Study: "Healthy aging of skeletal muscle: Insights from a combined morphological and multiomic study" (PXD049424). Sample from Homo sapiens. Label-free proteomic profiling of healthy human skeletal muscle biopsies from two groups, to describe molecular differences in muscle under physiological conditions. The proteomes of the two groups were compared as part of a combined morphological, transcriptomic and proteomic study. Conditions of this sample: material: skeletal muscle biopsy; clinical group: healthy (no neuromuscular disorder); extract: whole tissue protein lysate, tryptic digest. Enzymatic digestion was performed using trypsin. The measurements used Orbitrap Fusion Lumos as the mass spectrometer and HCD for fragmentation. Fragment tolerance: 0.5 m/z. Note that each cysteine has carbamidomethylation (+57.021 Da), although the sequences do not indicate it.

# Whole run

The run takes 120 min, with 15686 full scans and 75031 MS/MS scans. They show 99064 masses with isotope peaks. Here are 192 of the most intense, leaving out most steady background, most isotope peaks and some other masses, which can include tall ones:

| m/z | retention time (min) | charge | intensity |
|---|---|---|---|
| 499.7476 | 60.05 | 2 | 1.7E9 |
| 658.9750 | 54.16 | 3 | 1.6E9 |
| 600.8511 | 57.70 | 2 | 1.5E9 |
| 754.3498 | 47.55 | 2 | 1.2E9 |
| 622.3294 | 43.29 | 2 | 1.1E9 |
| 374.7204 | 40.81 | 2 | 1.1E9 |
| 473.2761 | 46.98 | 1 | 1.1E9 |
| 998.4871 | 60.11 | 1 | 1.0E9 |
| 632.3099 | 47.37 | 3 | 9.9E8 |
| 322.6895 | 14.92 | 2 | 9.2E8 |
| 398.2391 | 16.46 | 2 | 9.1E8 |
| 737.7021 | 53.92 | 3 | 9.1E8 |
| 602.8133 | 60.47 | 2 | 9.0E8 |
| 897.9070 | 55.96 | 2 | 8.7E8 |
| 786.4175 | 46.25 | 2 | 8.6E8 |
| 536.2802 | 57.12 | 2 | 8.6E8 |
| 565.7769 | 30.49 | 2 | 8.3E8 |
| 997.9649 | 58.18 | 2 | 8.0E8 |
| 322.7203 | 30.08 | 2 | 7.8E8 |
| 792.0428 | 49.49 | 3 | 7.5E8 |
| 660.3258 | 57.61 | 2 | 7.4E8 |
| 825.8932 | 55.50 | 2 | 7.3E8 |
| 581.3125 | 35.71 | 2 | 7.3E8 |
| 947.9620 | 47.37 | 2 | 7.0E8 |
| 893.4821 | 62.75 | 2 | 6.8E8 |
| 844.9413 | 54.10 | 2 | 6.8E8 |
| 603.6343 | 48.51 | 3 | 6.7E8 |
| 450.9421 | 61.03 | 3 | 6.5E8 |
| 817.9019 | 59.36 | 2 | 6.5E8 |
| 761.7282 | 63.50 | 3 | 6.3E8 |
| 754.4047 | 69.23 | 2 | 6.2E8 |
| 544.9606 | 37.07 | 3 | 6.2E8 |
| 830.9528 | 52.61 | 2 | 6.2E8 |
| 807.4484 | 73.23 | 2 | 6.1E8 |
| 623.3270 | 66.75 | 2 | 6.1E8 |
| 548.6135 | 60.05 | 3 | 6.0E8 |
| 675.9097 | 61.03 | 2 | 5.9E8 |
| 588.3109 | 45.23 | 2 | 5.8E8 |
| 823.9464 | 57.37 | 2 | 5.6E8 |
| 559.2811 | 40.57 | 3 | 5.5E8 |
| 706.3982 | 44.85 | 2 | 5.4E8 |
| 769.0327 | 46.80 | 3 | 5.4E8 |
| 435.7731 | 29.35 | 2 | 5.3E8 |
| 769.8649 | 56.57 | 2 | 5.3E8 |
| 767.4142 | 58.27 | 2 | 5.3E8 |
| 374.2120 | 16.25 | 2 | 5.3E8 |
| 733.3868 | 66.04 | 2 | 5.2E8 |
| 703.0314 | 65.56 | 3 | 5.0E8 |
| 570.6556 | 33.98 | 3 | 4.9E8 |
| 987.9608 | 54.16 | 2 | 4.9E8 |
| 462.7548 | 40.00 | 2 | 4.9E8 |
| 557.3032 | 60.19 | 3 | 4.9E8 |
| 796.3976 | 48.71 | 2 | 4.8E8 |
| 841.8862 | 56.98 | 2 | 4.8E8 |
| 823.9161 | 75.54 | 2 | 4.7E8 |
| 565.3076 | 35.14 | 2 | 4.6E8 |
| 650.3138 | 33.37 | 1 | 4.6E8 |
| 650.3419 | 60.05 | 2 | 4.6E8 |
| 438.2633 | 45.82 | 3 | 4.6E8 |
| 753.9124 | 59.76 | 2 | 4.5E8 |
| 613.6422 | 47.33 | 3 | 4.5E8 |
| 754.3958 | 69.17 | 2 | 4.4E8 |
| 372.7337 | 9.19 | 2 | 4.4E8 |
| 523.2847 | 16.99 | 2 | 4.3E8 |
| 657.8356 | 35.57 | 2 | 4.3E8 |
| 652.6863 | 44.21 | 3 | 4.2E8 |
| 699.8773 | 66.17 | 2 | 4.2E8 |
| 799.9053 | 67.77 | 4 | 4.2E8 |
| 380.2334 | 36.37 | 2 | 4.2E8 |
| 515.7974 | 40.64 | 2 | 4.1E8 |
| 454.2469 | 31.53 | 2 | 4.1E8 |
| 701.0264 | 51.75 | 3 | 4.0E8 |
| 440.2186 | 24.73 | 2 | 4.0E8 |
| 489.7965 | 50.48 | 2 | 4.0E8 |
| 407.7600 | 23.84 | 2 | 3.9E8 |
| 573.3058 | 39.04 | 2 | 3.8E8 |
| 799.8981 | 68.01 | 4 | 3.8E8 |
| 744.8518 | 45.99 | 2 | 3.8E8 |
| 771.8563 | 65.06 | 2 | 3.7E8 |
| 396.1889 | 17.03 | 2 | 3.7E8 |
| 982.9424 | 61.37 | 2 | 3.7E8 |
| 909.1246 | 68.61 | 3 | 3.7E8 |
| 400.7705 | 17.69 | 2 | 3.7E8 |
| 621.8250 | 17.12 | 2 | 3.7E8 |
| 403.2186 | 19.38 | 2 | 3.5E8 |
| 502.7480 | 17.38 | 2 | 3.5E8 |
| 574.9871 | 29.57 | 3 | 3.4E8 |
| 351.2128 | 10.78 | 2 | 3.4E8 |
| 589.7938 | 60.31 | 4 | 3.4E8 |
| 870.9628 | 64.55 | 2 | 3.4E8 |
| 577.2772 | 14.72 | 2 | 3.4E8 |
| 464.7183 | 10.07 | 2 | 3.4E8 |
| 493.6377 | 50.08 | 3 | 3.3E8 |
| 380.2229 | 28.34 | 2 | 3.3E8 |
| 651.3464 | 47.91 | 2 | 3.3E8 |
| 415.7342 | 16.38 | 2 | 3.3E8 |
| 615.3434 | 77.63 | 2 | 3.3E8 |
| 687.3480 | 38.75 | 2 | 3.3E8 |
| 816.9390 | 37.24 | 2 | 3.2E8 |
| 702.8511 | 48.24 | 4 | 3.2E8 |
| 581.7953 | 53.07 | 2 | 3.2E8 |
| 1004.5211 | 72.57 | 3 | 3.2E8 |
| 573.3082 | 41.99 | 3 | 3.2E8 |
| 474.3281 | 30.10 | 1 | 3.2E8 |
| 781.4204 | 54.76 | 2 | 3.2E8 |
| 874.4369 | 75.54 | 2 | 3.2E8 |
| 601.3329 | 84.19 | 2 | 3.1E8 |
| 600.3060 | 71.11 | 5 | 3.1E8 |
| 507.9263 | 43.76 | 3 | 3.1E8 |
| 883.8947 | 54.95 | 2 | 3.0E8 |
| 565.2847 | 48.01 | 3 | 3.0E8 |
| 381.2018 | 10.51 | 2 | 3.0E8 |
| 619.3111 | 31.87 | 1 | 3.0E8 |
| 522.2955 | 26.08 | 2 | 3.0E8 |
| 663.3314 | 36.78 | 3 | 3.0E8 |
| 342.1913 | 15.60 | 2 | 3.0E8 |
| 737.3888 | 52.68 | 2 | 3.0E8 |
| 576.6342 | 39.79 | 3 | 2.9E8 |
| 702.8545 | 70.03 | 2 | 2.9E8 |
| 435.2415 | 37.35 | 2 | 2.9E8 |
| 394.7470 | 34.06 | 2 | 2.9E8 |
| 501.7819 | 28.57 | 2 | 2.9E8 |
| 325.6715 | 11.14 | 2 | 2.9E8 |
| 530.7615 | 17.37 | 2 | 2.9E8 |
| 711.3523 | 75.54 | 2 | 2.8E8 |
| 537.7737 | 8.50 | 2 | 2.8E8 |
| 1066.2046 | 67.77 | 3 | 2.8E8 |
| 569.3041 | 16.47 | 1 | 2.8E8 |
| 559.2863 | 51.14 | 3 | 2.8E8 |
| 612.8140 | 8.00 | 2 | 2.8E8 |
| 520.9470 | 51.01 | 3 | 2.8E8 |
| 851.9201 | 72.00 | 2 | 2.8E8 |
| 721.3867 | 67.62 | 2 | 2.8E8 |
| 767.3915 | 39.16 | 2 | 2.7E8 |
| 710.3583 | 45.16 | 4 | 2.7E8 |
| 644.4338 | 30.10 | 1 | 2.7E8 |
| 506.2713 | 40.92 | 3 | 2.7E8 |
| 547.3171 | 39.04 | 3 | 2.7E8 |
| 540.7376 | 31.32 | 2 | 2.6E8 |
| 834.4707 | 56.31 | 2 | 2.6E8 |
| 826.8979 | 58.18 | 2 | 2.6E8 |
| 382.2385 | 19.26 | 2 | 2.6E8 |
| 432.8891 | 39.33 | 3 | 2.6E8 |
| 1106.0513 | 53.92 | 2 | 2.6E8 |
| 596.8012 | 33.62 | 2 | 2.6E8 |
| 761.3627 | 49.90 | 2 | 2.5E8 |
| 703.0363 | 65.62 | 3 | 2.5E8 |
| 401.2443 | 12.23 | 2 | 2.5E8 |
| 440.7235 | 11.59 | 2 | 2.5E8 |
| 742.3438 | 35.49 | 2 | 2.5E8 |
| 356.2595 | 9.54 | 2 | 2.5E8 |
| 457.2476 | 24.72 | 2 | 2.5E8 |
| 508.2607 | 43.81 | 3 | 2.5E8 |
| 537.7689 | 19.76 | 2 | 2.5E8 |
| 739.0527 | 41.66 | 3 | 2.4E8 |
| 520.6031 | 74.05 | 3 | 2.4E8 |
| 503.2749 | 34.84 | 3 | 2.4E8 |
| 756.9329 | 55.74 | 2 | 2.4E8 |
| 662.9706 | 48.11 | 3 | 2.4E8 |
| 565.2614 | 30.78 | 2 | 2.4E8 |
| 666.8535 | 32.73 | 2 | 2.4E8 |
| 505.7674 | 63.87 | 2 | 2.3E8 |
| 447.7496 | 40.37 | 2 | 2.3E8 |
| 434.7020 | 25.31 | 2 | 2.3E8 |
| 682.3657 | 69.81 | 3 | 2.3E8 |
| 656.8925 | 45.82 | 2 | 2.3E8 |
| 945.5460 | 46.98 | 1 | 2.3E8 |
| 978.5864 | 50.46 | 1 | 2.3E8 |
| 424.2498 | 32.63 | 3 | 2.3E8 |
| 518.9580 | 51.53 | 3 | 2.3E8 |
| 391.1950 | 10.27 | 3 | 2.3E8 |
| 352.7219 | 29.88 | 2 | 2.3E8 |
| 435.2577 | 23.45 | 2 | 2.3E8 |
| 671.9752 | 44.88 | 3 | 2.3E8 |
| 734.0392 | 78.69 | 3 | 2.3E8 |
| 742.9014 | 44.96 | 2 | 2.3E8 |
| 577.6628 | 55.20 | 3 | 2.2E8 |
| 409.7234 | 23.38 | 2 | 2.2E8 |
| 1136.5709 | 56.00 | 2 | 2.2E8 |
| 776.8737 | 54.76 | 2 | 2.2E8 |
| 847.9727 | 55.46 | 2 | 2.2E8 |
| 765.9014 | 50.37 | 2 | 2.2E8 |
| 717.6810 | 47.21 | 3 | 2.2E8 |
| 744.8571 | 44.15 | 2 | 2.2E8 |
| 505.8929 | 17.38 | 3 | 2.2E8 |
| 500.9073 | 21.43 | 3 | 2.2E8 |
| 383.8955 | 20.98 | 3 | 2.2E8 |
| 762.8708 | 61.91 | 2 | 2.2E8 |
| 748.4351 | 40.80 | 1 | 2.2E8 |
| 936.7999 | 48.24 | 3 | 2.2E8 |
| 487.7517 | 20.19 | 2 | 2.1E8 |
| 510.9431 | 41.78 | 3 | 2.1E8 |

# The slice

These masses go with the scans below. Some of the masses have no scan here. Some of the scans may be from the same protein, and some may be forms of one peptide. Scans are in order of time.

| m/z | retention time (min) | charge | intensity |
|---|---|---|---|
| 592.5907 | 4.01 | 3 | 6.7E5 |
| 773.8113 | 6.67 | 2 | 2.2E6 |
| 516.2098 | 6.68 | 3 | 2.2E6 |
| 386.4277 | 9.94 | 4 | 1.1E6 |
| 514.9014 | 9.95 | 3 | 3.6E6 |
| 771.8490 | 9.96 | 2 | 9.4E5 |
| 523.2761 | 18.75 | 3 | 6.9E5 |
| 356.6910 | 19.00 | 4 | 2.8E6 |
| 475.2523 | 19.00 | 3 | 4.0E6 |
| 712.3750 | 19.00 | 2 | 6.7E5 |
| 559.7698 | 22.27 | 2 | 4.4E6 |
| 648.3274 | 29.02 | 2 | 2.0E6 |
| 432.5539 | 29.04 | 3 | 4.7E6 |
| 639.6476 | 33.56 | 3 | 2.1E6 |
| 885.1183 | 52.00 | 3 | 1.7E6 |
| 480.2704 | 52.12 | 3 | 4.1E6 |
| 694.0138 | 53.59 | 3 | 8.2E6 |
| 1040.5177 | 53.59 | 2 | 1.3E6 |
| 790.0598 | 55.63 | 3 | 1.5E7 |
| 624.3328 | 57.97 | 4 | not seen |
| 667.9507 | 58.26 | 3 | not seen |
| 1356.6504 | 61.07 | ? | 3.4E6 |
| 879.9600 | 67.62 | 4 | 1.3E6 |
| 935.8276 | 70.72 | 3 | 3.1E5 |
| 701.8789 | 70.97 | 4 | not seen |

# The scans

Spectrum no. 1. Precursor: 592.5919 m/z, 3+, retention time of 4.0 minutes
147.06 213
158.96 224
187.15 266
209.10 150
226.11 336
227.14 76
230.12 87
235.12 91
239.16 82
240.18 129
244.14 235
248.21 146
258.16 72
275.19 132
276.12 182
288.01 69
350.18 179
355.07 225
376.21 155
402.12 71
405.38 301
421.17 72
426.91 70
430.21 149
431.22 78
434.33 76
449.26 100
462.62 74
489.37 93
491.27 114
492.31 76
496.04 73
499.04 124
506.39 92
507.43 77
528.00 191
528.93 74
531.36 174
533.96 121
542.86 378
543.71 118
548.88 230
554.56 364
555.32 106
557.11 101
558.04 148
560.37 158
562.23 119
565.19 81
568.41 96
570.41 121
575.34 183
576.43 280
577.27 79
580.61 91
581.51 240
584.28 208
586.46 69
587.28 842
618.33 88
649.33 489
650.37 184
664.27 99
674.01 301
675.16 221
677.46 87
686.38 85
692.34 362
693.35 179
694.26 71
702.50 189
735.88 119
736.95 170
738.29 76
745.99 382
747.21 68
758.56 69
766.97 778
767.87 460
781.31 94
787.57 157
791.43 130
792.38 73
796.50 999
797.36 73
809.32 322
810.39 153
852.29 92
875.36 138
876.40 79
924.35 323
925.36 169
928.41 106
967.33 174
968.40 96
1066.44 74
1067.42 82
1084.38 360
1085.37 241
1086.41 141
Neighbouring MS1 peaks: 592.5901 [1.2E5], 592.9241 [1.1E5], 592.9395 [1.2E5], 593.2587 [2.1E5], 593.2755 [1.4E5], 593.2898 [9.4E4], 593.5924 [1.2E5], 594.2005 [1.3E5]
Assigned peaks: {"y1": 147.06, "b2-H2O": 226.11, "y2-H2O": 230.12, "b2": 244.14, "y2": 248.21, "y3": 376.21, "a4": 402.12, "y7^2+": 405.38, "b7^2+": 426.91, "b4": 430.21, "y8^2+": 462.62, "y4": 491.27, "y9^2+": 542.86, "y14^3+": 554.56, "a5": 565.19, "y6": 649.33, "y6 isotope": 650.37, "a6": 664.27, "y11^2+": 674.01, "b6": 692.34, "b6 isotope": 693.35, "y12^2+": 738.29, "y13^2+": 766.97, "y7": 809.32, "y7 isotope": 810.39, "b7": 852.29, "y8": 924.35, "y8 isotope": 925.36, "b8": 967.33, "b8 isotope": 968.40, "y9-H2O": 1066.44, "y9": 1084.38, "y9 isotope": 1085.37}
Putative peptide: DKGEYVCDCGTDKTK
Est. probability: 99%
Source protein: Titin (TTN, Q8WZ42)

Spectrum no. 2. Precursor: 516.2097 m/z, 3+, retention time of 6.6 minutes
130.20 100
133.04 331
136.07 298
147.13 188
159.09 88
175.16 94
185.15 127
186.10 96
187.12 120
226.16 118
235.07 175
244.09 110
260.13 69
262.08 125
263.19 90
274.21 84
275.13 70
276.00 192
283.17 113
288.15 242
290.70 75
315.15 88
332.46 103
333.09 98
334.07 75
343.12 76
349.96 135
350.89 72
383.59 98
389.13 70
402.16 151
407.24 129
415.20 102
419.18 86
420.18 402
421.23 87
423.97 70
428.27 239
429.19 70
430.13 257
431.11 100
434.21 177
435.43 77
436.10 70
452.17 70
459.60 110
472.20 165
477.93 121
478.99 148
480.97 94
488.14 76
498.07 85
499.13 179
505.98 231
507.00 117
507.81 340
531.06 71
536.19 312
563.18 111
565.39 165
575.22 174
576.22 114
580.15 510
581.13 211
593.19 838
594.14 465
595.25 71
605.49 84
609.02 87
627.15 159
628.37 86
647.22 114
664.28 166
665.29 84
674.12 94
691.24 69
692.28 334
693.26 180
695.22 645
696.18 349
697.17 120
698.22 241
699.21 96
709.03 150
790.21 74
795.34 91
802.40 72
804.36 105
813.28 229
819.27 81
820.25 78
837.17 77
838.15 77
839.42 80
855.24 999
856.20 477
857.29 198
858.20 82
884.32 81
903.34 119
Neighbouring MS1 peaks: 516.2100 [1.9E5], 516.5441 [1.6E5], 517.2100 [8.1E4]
Compared with scan 1, this peptide measures about 229.15 Da lighter. Shared peaks include that scan's b2, b4, b6 and y1. Shifted by that mass, divided by the ion's charge: scan 1's y4 to 262.08 (y2 here), y6 to 420.18 (y4 here), y7 to 580.15 (y5 here), y7^2+ to 290.70 (y5^2+ here), y8 to 695.22 (y6 here).
Assigned peaks: {"imm(Y)": 136.07, "y1": 147.13, "b2": 244.09, "y2": 262.08, "y5^2+": 290.70, "y4-H2O or a4": 402.16, "y4": 420.18, "y4 isotope": 421.23, "y7^2+": 428.27, "b4": 430.13, "b4 isotope": 431.11, "y8^2+ or y12^3+": 477.93, "y5-NH3": 563.18, "b5-H2O": 575.22, "y5": 580.15, "y5 isotope": 581.13, "b5": 593.19, "b6": 692.28, "b6 isotope": 693.26, "y6": 695.22, "y6 isotope": 696.18, "y7": 855.24, "y7 isotope": 856.20}
Putative peptide: DKGEYVCDCGTDK
Est. probability: 99%
Source protein: Titin (TTN, Q8WZ42)

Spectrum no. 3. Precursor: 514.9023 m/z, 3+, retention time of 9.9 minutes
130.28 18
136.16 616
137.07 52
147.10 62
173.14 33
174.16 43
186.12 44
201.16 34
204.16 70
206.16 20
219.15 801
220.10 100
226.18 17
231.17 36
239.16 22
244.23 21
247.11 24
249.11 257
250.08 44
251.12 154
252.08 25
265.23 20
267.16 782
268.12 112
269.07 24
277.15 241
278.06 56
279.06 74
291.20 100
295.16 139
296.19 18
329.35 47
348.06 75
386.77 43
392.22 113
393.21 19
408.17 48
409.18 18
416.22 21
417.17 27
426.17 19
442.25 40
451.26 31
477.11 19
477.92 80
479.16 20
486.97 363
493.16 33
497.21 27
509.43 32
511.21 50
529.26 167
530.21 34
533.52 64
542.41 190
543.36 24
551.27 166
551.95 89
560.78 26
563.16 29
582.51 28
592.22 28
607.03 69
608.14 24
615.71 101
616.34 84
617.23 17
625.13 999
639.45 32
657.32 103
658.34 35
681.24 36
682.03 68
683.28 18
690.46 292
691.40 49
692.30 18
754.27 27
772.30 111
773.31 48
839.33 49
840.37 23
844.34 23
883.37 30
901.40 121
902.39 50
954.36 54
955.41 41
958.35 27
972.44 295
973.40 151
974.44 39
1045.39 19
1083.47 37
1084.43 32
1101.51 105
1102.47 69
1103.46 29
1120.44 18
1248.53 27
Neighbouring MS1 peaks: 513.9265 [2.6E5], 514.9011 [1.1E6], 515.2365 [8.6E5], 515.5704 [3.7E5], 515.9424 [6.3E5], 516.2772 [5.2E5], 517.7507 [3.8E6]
Assigned peaks: {"imm(Y)": 136.16, "y1": 147.10, "y2-H2O": 186.12, "y2": 204.16, "a2": 267.16, "y3": 291.20, "b2": 295.16, "y6^2+": 329.35, "y4": 392.22, "y4 isotope": 393.21, "y8^2+": 451.26, "y9^2+": 486.97, "y5-H2O": 511.21, "y5": 529.26, "y5 isotope": 530.21, "y10-H2O^2+": 542.41, "y10^2+": 551.27, "y11-H2O^2+": 615.71, "y11^2+": 625.13, "y6": 657.32, "y6 isotope": 658.34, "y12^2+": 690.46, "y7": 772.30, "y7 isotope": 773.31, "y8-H2O": 883.37, "y8": 901.40, "y8 isotope": 902.39, "y9": 972.44, "y9 isotope": 973.40, "y10-H2O": 1083.47, "y10-H2O isotope": 1084.43, "y10": 1101.51, "y10 isotope": 1102.47, "y11": 1248.53}
Putative peptide: YMFEAEDKHTSGK
Est. probability: 99%
Source protein: Titin (TTN, Q8WZ42)

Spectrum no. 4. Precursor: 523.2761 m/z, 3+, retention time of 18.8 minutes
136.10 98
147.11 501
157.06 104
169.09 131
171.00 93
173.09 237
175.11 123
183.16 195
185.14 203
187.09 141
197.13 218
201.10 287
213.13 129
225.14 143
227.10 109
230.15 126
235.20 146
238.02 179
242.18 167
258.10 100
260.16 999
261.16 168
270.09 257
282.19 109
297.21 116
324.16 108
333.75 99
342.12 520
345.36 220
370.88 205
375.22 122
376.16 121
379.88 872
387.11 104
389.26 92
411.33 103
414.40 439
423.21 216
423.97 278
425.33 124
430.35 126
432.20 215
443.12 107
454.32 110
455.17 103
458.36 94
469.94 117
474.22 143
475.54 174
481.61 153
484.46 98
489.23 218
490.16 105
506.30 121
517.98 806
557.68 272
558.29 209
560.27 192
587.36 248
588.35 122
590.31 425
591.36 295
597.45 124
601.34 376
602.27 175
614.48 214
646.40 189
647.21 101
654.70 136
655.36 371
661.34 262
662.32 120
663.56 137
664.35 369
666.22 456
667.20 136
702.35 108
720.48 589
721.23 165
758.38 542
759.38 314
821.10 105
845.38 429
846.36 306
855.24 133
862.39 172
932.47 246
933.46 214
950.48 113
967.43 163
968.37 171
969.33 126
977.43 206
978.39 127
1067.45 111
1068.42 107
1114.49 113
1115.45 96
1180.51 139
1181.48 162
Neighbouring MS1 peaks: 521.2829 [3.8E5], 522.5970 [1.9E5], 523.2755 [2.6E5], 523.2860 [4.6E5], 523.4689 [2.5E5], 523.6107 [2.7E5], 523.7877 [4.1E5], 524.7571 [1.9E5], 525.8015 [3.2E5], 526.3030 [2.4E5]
Assigned peaks: {"y1": 147.11, "b2-NH3": 225.14, "b2": 242.18, "y2": 260.16, "y3": 375.22, "b4": 454.32, "b8^2+": 484.46, "y8^2+": 489.23, "y9^2+": 557.68, "b10^2+": 597.45, "y5": 601.34, "y5 isotope": 602.27, "y10^2+": 614.48, "y6": 702.35, "y12^2+": 720.48, "y7": 862.39, "b8": 967.43, "y8": 977.43, "y8 isotope": 978.39, "y9": 1114.49, "y9 isotope": 1115.45}
Putative peptide: KLVIHDCTPEDIK
Est. probability: 99%
Source protein: Titin (TTN, Q8WZ42)

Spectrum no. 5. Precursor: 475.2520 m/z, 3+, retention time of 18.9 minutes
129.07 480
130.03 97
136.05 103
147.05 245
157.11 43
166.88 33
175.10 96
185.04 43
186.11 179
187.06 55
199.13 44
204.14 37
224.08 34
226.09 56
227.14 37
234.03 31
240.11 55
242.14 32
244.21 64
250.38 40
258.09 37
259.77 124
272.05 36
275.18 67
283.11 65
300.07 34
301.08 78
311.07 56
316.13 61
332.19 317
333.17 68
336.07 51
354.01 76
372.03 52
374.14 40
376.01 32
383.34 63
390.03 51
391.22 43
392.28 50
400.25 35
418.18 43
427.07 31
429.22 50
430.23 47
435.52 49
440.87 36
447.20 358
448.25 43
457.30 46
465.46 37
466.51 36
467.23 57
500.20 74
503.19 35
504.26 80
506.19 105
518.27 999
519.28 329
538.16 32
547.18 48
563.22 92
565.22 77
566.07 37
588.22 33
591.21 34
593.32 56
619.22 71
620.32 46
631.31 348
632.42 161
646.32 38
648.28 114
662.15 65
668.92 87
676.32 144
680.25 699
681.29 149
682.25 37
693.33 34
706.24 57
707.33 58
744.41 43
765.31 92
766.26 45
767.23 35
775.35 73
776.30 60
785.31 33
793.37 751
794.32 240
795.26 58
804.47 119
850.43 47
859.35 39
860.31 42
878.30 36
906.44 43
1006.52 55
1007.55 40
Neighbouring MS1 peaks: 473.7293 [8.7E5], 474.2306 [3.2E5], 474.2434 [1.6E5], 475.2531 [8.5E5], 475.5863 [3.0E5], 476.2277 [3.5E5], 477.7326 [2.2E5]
Assigned peaks: {"y1-H2O": 129.07, "y1": 147.05, "b2": 175.10, "y5^2+": 259.77, "b3-H2O": 272.05, "y2": 275.18, "y6^2+": 316.13, "y3": 332.19, "b4": 418.18, "y4-H2O": 429.22, "y4": 447.20, "y4 isotope": 448.25, "y5-H2O": 500.20, "y5": 518.27, "y5 isotope": 519.28, "b5": 565.22, "b5 isotope": 566.07, "y6": 631.31, "y6 isotope": 632.42, "y12^2+": 668.92, "b6": 680.25, "b6 isotope": 681.29, "y7": 744.41, "a7": 765.31, "b7": 793.37, "b7 isotope": 794.32, "b8": 906.44, "y9": 1006.52, "y9 isotope": 1007.55}
Putative peptide: SSDKFDIIADGKK
Est. probability: 99%
Source protein: Titin (TTN, Q8WZ42)

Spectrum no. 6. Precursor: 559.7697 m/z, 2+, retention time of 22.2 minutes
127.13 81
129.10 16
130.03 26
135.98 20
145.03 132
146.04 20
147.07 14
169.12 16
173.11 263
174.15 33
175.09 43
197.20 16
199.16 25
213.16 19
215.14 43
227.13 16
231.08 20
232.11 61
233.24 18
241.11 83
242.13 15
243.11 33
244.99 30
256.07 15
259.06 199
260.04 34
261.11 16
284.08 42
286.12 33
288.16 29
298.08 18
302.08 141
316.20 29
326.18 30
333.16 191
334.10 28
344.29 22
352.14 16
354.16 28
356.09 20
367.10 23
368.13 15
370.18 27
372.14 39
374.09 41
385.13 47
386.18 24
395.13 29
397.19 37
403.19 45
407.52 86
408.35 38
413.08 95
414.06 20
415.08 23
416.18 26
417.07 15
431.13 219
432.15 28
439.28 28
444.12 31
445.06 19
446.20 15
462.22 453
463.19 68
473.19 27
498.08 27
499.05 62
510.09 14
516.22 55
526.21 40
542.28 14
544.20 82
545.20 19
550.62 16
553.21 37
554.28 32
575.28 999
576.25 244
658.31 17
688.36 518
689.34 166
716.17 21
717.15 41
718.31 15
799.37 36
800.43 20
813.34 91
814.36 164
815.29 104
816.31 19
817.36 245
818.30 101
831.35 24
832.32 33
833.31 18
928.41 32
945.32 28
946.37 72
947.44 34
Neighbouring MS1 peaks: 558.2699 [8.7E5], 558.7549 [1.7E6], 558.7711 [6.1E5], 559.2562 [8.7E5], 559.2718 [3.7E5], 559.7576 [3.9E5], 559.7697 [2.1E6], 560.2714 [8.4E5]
Assigned peaks: {"a2": 145.03, "b2": 173.11, "y1": 175.09, "y2-NH3": 215.14, "y2": 232.11, "b3-H2O": 284.08, "y5^2+": 288.16, "b3": 302.08, "y3-NH3": 316.20, "y3": 333.16, "a4": 403.19, "b4-H2O": 413.08, "b4-H2O isotope": 414.06, "b4": 431.13, "b4 isotope": 432.15, "y4": 462.22, "y4 isotope": 463.19, "a5": 516.22, "b5-H2O": 526.21, "b5": 544.20, "b5 isotope": 545.20, "y5": 575.28, "y5 isotope": 576.25, "y6": 688.36, "y6 isotope": 689.34, "y7-H2O": 799.37, "y7": 817.36, "y7 isotope": 818.30, "y8-H2O": 928.41, "y8": 946.37, "y8 isotope": 947.44}
Putative peptide: GDEEIIETGR
Est. probability: 99%
Source protein: Titin (TTN, Q8WZ42)

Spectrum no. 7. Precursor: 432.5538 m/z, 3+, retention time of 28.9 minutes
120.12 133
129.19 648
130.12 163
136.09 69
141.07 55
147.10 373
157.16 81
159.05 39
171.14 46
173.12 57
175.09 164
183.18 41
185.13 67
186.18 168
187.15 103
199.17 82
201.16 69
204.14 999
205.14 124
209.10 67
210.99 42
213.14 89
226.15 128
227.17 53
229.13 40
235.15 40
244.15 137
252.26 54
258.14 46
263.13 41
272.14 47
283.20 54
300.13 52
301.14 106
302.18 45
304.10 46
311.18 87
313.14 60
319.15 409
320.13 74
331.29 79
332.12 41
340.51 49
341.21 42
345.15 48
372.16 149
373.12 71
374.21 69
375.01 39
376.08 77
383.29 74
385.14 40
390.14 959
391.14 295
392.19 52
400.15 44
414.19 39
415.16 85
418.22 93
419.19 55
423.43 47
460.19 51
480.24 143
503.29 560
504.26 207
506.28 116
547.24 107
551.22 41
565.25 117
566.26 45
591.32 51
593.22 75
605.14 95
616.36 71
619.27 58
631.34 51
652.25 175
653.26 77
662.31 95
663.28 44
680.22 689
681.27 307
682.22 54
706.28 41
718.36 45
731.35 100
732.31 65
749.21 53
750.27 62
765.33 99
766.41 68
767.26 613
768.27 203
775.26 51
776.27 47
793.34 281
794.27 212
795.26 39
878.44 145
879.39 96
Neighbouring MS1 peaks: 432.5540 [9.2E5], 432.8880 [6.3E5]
Compared with scan 5, this peptide measures about 128.09 Da lighter. Recurring here: scan 5's b2, b4, b5, b6, b7 and y1. Shifted by that mass: that scan's y3 to 204.14 (y2 here), y4 to 319.15 (y3 here), y5 to 390.14 (y4 here), y6 to 503.29 (y5 here), y7 to 616.36 (y6 here).
Assigned peaks: {"imm(F)": 120.12, "y1-H2O": 129.19, "y1": 147.10, "b2": 175.09, "y2-H2O": 186.18, "y2": 204.14, "y3-H2O": 301.14, "y3": 319.15, "y4-H2O": 372.16, "y4": 390.14, "y4 isotope": 391.14, "b4-H2O": 400.15, "b4": 418.22, "b9-H2O^2+": 480.24, "y5": 503.29, "y5 isotope": 504.26, "b5-H2O or b10^2+": 547.24, "b5": 565.25, "y11^2+": 605.14, "y6": 616.36, "b6-H2O": 662.31, "b6": 680.22, "b6 isotope": 681.27, "y7": 731.35, "b7": 793.34, "y8": 878.44, "y8 isotope": 879.39}
Putative peptide: SSDKFDIIADGK
Est. probability: 99%
Source protein: Titin (TTN, Q8WZ42)

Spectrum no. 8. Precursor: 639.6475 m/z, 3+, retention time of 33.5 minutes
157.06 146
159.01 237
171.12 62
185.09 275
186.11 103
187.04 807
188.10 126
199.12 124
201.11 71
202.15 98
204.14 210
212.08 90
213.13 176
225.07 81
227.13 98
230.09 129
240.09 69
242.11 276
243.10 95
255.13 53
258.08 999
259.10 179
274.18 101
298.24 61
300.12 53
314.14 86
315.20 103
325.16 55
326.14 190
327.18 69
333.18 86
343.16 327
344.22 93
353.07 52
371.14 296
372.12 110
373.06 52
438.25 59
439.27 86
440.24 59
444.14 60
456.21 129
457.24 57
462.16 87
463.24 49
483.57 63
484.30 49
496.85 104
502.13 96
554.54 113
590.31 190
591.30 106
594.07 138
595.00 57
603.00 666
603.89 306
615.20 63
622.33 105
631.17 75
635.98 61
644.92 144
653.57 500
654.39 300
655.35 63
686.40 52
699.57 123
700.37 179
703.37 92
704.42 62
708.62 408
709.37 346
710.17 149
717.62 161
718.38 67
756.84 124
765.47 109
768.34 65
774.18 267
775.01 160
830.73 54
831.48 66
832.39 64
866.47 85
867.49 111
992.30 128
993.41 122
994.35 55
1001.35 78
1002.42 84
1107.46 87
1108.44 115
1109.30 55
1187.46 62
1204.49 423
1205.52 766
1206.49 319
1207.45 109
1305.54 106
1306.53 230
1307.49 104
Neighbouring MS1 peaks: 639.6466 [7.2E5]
Assigned peaks: {"a2": 159.01, "b2": 187.04, "y2": 204.14, "a3": 230.09, "b3-H2O": 240.09, "b3": 258.08, "y3": 333.18, "a4": 343.16, "b4-H2O": 353.07, "b4": 371.14, "y4-H2O": 444.14, "a5": 456.21, "y4": 462.16, "b5": 484.30, "y8^2+": 496.85, "y5": 590.31, "y10^2+": 603.00, "y11^2+": 653.57, "y6-NH3": 686.40, "y6": 703.37, "y12^2+": 717.62, "y13^2+": 774.18, "y8": 992.30, "y9": 1107.46, "y10-NH3": 1187.46, "y10": 1204.49, "y11": 1305.54}
Putative peptide: GEALLQTPDCEIKEEGK
Est. probability: 99%
Source protein: Titin (TTN, Q8WZ42)

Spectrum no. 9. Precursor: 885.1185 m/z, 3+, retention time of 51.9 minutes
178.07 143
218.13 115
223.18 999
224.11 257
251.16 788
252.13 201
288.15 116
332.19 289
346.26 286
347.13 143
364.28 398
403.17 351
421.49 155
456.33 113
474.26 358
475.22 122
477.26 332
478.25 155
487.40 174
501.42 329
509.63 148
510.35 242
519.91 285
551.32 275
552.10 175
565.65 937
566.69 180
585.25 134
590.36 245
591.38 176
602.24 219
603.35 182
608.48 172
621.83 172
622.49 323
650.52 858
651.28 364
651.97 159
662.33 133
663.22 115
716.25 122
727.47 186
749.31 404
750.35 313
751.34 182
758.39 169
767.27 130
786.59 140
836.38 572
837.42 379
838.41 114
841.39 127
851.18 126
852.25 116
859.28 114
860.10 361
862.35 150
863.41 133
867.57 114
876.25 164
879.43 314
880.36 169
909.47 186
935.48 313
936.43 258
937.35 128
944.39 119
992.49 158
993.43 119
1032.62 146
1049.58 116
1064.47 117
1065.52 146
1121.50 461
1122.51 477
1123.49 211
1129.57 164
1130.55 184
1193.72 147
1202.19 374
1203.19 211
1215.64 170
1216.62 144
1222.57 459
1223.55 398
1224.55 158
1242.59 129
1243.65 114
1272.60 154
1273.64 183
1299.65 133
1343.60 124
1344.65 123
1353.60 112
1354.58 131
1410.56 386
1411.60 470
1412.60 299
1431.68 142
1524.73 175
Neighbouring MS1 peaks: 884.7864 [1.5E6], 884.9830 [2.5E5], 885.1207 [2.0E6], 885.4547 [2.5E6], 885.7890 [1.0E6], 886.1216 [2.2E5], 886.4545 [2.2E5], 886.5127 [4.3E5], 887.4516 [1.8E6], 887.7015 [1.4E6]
Assigned peaks: {"y2": 218.13, "a2": 223.18, "b2": 251.16, "y3": 332.19, "b3 or b6^2+": 364.28, "y4": 403.17, "b7^2+": 421.49, "y5": 474.26, "y5 isotope": 475.22, "b4": 477.26, "b8^2+": 501.42, "y6-NH3": 585.25, "b5": 590.36, "y6": 602.24, "b10^2+": 621.83, "b11^2+": 650.52, "b6": 727.47, "y7": 749.31, "y8": 836.38, "y8 isotope": 837.42, "b7": 841.39, "y9": 935.48, "y10": 1064.47, "y11": 1121.50, "b9": 1129.57, "y12": 1222.57, "y12 isotope": 1223.55, "b10": 1242.59, "b10 isotope": 1243.65, "b11": 1299.65, "y13": 1353.60, "y14": 1410.56}
Putative peptide: HILILHNCQLGMTGEVSFQAANAK with an M+1 precursor
Est. probability: 70%
Next best: HILILHNCQ(deam)LGMTGEVSFQAANAK 10%
The 1 Da shift has two readings: isotope or deamidation.
Source protein: Titin (TTN, Q8WZ42)

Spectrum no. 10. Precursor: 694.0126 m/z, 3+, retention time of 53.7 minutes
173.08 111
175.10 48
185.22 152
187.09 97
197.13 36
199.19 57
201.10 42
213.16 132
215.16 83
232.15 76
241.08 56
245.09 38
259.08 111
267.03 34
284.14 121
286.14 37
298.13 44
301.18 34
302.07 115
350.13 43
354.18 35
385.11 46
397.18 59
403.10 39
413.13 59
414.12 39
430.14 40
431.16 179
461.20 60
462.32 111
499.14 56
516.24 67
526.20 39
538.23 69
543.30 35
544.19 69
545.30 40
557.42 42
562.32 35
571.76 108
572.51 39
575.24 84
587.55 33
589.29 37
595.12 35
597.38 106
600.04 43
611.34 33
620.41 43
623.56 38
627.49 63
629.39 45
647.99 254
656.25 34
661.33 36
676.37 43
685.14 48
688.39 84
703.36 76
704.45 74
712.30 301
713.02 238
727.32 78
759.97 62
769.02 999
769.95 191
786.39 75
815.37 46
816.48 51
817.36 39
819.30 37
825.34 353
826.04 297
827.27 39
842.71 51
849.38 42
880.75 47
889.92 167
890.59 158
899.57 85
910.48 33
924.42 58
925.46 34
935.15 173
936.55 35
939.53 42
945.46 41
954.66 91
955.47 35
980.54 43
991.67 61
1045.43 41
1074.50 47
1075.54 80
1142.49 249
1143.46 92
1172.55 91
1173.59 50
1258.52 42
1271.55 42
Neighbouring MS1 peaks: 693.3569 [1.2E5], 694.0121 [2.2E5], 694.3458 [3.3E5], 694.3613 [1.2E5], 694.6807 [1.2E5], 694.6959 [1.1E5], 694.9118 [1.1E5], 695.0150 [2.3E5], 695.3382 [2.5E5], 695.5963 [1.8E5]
Compared with scan 6, this peptide measures about 961.49 Da heavier. The peaks in common include scan 6's b2, b3, b4, b5, y1 and y2. Shifted by that mass, divided by the ion's charge: that scan's y5^2+ to 769.02 (y13^2+ here).
Assigned peaks: {"b2": 173.08, "y1": 175.10, "y2-NH3": 215.16, "y2": 232.15, "b3-H2O": 284.14, "b3": 302.07, "b4-H2O": 413.13, "b4": 431.16, "y4": 462.32, "b5-H2O": 526.20, "b5": 544.19, "y5": 575.24, "y10^2+": 597.38, "y11^2+": 647.99, "y6": 688.39, "y12^2+": 712.30, "y13^2+": 769.02, "b7": 786.39, "y14^2+": 825.34, "y15^2+": 889.92, "y16^2+": 954.66, "y8": 980.54}
Putative peptide: GDEEIIETGRYEILTEGR
Est. probability: 99%
Source protein: Titin (TTN, Q8WZ42)

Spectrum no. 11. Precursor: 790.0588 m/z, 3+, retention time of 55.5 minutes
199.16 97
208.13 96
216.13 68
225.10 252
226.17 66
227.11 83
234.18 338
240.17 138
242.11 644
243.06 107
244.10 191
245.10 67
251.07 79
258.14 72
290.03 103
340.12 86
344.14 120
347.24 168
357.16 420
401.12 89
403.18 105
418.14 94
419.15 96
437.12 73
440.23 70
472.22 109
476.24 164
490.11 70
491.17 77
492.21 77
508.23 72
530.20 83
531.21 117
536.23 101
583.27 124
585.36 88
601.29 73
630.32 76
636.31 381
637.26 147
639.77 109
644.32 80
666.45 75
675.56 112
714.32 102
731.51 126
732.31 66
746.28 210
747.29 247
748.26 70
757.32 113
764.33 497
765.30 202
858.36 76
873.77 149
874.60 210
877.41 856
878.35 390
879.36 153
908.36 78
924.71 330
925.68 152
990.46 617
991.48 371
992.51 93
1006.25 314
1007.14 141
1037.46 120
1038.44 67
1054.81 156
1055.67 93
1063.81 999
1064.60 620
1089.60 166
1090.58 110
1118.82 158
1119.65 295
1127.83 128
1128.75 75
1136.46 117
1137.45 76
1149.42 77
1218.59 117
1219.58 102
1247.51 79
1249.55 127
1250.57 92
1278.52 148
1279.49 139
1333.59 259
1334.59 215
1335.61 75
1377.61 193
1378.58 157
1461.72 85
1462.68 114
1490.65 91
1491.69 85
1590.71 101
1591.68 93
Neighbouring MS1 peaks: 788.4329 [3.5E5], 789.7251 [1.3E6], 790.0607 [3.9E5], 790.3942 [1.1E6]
Assigned peaks: {"y2-H2O": 216.13, "b2-NH3": 225.10, "y2": 234.18, "b2": 242.11, "b3-NH3": 340.12, "y3": 347.24, "b3": 357.16, "y4": 476.24, "a4": 492.21, "y15^3+": 583.27, "y10-H2O^2+": 601.29, "y5": 636.31, "y5 isotope": 637.26, "b11^2+": 639.77, "y6-H2O": 747.29, "y6": 765.30, "y15^2+": 874.60, "y7": 878.35, "y7 isotope": 879.36, "y16^2+": 924.71, "y8": 991.48, "y8 isotope": 992.51, "y17^2+": 1006.25, "y18^2+": 1063.81, "y9": 1090.58, "b10": 1149.42, "b11": 1278.52, "b11 isotope": 1279.49, "b12": 1377.61, "b12 isotope": 1378.58, "y12": 1462.68, "b13": 1490.65, "b13 isotope": 1491.69}
Putative peptide: LQDYTGVEKDEVILQ(deam)CEISK
Est. probability: 60%
Next best: LQDYTGVEKDEVILQCEISK with an M+1 precursor 25%
The 1 Da shift has two readings: isotope or deamidation.
Source protein: Titin (TTN, Q8WZ42)

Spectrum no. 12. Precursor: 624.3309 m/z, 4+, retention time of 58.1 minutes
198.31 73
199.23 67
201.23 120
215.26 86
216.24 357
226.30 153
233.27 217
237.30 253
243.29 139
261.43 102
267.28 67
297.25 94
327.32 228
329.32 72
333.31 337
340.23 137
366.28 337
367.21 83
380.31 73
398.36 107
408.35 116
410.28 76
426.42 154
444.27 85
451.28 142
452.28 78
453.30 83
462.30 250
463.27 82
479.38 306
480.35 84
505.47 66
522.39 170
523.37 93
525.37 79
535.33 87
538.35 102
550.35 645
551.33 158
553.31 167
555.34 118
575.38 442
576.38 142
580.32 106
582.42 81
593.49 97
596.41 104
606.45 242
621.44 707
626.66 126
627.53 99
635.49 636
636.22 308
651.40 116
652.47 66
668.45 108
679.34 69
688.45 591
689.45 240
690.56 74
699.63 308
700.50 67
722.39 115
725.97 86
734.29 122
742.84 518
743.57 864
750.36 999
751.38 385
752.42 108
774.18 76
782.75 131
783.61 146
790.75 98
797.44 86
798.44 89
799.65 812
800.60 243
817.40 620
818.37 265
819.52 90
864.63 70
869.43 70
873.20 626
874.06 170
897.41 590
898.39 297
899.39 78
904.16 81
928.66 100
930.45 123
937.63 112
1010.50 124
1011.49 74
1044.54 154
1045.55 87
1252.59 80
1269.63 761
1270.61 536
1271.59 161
Assigned peaks: {"b2": 237.30, "y3": 333.31, "b3": 366.28, "b3 isotope": 367.21, "y4-H2O": 444.27, "y4": 462.30, "y4 isotope": 463.27, "b4": 479.38, "b4 isotope": 480.35, "a5 or b14^3+": 522.39, "b5": 550.35, "b5 isotope": 551.33, "y5": 575.38, "y5 isotope": 576.38, "b6": 621.44, "y11^2+": 635.49, "y6": 688.45, "y6 isotope": 689.45, "y12^2+": 699.63, "b13^2+": 725.97, "y13^2+": 742.84, "b7": 750.36, "b7 isotope": 751.38, "b14-H2O^2+": 774.18, "y14^2+": 799.65, "y7": 817.40, "y7 isotope": 818.37, "a8": 869.43, "y15^2+": 873.20, "b8": 897.41, "b8 isotope": 898.39, "b16^2+": 904.16, "y8": 930.45, "y16^2+": 937.63, "b9": 1010.50, "b9 isotope": 1011.49, "y9": 1044.54, "y9 isotope": 1045.55, "y11": 1269.63, "y11 isotope": 1270.61}
Putative peptide: VHELAAEFISKPQNLEILEGEK
Est. probability: 90%
Source protein: Titin (TTN, Q8WZ42)

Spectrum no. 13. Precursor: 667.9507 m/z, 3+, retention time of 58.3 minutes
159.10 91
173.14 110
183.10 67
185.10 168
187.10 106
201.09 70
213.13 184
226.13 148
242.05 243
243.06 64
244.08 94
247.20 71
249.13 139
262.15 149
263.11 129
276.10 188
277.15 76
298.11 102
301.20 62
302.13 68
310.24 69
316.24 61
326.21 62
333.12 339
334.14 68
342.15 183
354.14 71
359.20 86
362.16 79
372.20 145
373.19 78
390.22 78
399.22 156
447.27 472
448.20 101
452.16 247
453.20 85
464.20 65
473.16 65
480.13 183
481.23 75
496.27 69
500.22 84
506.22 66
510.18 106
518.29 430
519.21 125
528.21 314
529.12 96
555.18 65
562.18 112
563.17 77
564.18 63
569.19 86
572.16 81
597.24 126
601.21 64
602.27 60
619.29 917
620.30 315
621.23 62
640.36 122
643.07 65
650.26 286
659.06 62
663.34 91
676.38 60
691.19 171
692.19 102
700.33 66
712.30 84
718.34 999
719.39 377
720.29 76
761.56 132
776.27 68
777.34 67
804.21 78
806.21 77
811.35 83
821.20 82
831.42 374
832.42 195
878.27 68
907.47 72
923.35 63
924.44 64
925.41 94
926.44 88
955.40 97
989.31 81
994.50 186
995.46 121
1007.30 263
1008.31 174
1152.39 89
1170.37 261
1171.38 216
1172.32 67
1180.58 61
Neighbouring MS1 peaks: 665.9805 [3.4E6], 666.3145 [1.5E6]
Assigned peaks: {"y2-H2O": 244.08, "y2": 262.15, "b2": 276.10, "y6^2+": 310.24, "b3": 333.12, "y3-H2O": 372.20, "y3": 390.22, "y4": 447.27, "y4 isotope": 448.20, "a4": 452.16, "b4": 480.13, "b4 isotope": 481.23, "y5-H2O": 500.22, "y5": 518.29, "y5 isotope": 519.21, "y10^2+": 562.18, "y6-H2O": 601.21, "y6": 619.29, "y6 isotope": 620.30, "y7-H2O": 700.33, "y7": 718.34, "y7 isotope": 719.39, "y14^2+": 761.56, "b7": 821.20, "y8": 831.42, "y8 isotope": 832.42, "b8": 878.27, "b9-H2O": 989.31, "y9": 994.50, "y9 isotope": 995.46, "b9": 1007.30, "b9 isotope": 1008.31, "b10-H2O": 1152.39, "b10": 1170.37, "b10 isotope": 1171.38, "y11": 1180.58}
Putative peptide: DCGFPDEGEYIVTAGQDK with an M+1 precursor
Est. probability: 80%
Source protein: Titin (TTN, Q8WZ42), if the peptide is right

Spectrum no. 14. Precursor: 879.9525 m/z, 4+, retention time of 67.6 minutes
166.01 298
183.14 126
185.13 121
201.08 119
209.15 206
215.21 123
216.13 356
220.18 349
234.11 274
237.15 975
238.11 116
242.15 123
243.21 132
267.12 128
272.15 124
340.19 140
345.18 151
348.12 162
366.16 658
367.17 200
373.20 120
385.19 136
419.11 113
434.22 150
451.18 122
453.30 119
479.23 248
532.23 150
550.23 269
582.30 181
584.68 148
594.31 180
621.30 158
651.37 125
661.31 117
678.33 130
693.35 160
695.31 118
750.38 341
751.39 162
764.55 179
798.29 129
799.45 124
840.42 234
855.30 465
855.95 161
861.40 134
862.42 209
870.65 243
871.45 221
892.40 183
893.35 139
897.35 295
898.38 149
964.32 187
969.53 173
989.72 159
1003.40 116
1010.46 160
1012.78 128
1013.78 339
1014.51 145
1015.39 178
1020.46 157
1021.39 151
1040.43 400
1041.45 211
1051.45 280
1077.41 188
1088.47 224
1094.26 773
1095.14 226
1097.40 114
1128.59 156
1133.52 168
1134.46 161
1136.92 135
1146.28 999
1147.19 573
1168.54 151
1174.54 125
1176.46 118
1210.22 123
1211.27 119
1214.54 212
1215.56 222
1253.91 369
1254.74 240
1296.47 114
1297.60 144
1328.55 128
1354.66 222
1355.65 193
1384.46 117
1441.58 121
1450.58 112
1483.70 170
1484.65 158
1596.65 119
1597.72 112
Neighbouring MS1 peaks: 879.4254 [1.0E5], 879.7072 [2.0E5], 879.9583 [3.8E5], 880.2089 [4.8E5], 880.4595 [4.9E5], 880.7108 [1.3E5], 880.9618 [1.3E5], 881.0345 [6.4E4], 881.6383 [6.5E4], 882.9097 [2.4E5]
Assigned peaks: {"a2": 209.15, "y2-H2O": 216.13, "y2": 234.11, "b2": 237.15, "b3-H2O": 348.12, "b3": 366.16, "b3 isotope": 367.17, "y4": 434.22, "b4": 479.23, "b5-H2O": 532.23, "b5": 550.23, "y5": 594.31, "b6": 621.30, "y6": 693.35, "b7": 750.38, "b7 isotope": 751.39, "y7": 840.42, "y15^2+": 855.30, "b8": 897.35, "b8 isotope": 898.38, "y8": 969.53, "b9": 1010.46, "y27^3+": 1013.78, "y9": 1040.43, "y9 isotope": 1041.45, "y29^3+": 1094.26, "y20^2+": 1146.28, "y10": 1168.54, "y22^2+": 1253.91, "y11": 1297.60, "y12": 1354.66, "y12 isotope": 1355.65, "y24^2+": 1384.46, "y13": 1483.70, "y13 isotope": 1484.65, "y14": 1596.65, "y14 isotope": 1597.72}
Putative peptide: VHELAAEFISKPQN(deam)LEILEGEKAEFVCSISK
Est. probability: 30%
Next best: VHELAAEFISKPQ(deam)NLEILEGEKAEFVCSISK 10%; VHELAAEFISKPQNLEILEGEKAEFVCSISK with an M+1 precursor 5%
Source protein: Titin (TTN, Q8WZ42), if the peptide is right

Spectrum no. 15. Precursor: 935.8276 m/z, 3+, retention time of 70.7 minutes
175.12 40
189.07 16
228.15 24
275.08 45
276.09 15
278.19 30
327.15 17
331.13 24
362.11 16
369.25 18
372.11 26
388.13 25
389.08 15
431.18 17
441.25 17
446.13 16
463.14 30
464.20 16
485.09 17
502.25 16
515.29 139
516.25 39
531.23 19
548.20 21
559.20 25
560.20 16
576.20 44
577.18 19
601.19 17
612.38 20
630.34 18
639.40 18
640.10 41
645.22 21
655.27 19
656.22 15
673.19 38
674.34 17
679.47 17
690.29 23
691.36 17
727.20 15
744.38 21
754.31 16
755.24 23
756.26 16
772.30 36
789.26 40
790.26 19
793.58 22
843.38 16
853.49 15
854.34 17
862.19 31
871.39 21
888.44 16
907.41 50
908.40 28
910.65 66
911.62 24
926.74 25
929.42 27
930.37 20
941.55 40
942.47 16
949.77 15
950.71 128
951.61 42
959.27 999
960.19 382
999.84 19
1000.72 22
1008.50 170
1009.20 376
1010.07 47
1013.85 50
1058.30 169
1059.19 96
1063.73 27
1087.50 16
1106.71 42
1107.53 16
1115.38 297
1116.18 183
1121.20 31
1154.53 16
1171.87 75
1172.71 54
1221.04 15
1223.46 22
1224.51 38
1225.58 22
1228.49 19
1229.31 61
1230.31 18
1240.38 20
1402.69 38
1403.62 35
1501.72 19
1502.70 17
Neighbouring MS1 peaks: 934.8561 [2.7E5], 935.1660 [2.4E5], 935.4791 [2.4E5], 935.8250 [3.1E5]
Assigned peaks: {"y1": 175.12, "b3-H2O": 331.13, "y4": 515.29, "y4 isotope": 516.25, "b5-H2O": 559.20, "y5-H2O": 612.38, "b7-H2O": 772.30, "y13^2+": 793.58, "y14^2+": 862.19, "b8-H2O": 871.39, "y15^2+": 910.65, "y8": 941.55, "y8 isotope": 942.47, "y16^2+": 959.27, "y17^2+": 1008.50, "y18^2+": 1058.30, "y19^2+": 1115.38, "y20^2+": 1171.87, "y21^2+": 1229.31}
Putative peptide: TSCN(deam)LNVVPPHVEFLRPLTDLQVR
Est. probability: 50%
Next best: TSCNLN(deam)VVPPHVEFLRPLTDLQVR 40%
These differ only in where the modification sits.
Source protein: Titin (TTN, Q8WZ42)

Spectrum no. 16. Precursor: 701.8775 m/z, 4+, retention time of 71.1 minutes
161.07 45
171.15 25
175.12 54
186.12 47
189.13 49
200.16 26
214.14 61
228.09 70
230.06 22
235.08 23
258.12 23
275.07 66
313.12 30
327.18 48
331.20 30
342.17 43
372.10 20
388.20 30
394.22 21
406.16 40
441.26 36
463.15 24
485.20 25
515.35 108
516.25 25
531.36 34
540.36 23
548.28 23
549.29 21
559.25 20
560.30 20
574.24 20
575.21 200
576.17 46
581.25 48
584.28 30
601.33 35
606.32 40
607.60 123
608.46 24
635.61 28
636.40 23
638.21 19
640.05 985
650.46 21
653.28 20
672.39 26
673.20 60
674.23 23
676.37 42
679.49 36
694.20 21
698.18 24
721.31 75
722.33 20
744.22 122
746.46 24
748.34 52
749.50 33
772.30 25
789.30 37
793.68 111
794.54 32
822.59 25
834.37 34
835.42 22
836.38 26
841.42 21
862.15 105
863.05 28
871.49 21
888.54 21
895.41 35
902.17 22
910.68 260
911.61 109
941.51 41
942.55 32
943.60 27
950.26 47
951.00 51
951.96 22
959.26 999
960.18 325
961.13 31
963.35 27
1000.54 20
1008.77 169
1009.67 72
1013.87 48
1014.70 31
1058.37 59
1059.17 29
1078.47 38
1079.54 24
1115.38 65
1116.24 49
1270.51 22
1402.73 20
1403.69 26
Assigned peaks: {"a2": 161.07, "y1": 175.12, "b2": 189.13, "b4": 463.15, "y4": 515.35, "y4 isotope": 516.25, "y14^3+": 575.21, "y15^3+": 607.60, "y16^3+": 640.05, "y12^2+": 744.22, "y13^2+": 793.68, "y14^2+": 862.15, "b8": 888.54, "y15^2+": 910.68, "y8": 941.51, "y16^2+": 959.26, "y17^2+": 1008.77}
Putative peptide: TSCNLNVVPPHVEFLRPLTDLQVR
Est. probability: 99%
Source protein: Titin (TTN, Q8WZ42)

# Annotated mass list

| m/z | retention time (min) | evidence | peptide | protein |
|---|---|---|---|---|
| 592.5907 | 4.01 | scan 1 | DKGEYVCDCGTDKTK | TTN |
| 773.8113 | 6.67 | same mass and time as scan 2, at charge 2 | DKGEYVCDCGTDK | TTN |
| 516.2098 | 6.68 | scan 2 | DKGEYVCDCGTDK | TTN |
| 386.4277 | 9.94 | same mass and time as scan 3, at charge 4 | YMFEAEDKHTSGK | TTN |
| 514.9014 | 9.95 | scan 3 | YMFEAEDKHTSGK | TTN |
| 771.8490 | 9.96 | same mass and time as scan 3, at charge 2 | YMFEAEDKHTSGK | TTN |
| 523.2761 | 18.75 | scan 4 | KLVIHDCTPEDIK | TTN |
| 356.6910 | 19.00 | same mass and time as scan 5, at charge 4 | SSDKFDIIADGKK | TTN |
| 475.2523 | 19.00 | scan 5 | SSDKFDIIADGKK | TTN |
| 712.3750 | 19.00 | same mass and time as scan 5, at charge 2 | SSDKFDIIADGKK | TTN |
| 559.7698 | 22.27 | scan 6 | GDEEIIETGR | TTN |
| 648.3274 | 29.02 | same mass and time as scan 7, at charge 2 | SSDKFDIIADGK | TTN |
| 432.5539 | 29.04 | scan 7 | SSDKFDIIADGK | TTN |
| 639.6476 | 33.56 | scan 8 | GEALLQTPDCEIKEEGK | TTN |
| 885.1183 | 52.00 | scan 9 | HILILHNCQLGMTGEVSFQAANAK with an M+1 precursor (uncertain) | TTN |
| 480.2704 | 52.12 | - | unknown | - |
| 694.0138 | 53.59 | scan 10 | GDEEIIETGRYEILTEGR | TTN |
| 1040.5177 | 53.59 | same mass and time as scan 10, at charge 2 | GDEEIIETGRYEILTEGR | TTN |
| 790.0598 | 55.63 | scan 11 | LQDYTGVEKDEVILQ(deam)CEISK (uncertain) | TTN |
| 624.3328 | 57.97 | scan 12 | VHELAAEFISKPQNLEILEGEK | TTN |
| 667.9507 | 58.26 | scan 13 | DCGFPDEGEYIVTAGQDK with an M+1 precursor (uncertain) | TTN, if the peptide is right |
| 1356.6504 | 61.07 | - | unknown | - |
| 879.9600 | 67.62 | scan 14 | VHELAAEFISKPQN(deam)LEILEGEKAEFVCSISK (only a guess) | TTN, if the peptide is right |
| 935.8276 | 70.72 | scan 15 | TSCN(deam)LNVVPPHVEFLRPLTDLQVR (site uncertain) | TTN |
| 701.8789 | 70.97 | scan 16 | TSCNLNVVPPHVEFLRPLTDLQVR | TTN |

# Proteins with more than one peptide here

- Scans 1, 2, 3, 4, 5, 6, 7, 8, 9, 10, 11, 12, 15 and 16: 13 peptides of Titin (TTN, Q8WZ42). These scans cover residues 12453-12465, 12654-12668, 12732-12755, 12836-12848, 12951-12970, 13070-13086, 13267-13279, 13290-13313, 13425-13442 and 13474-13495 of its 34350 residues. Scans 13 and 14 may belong here too.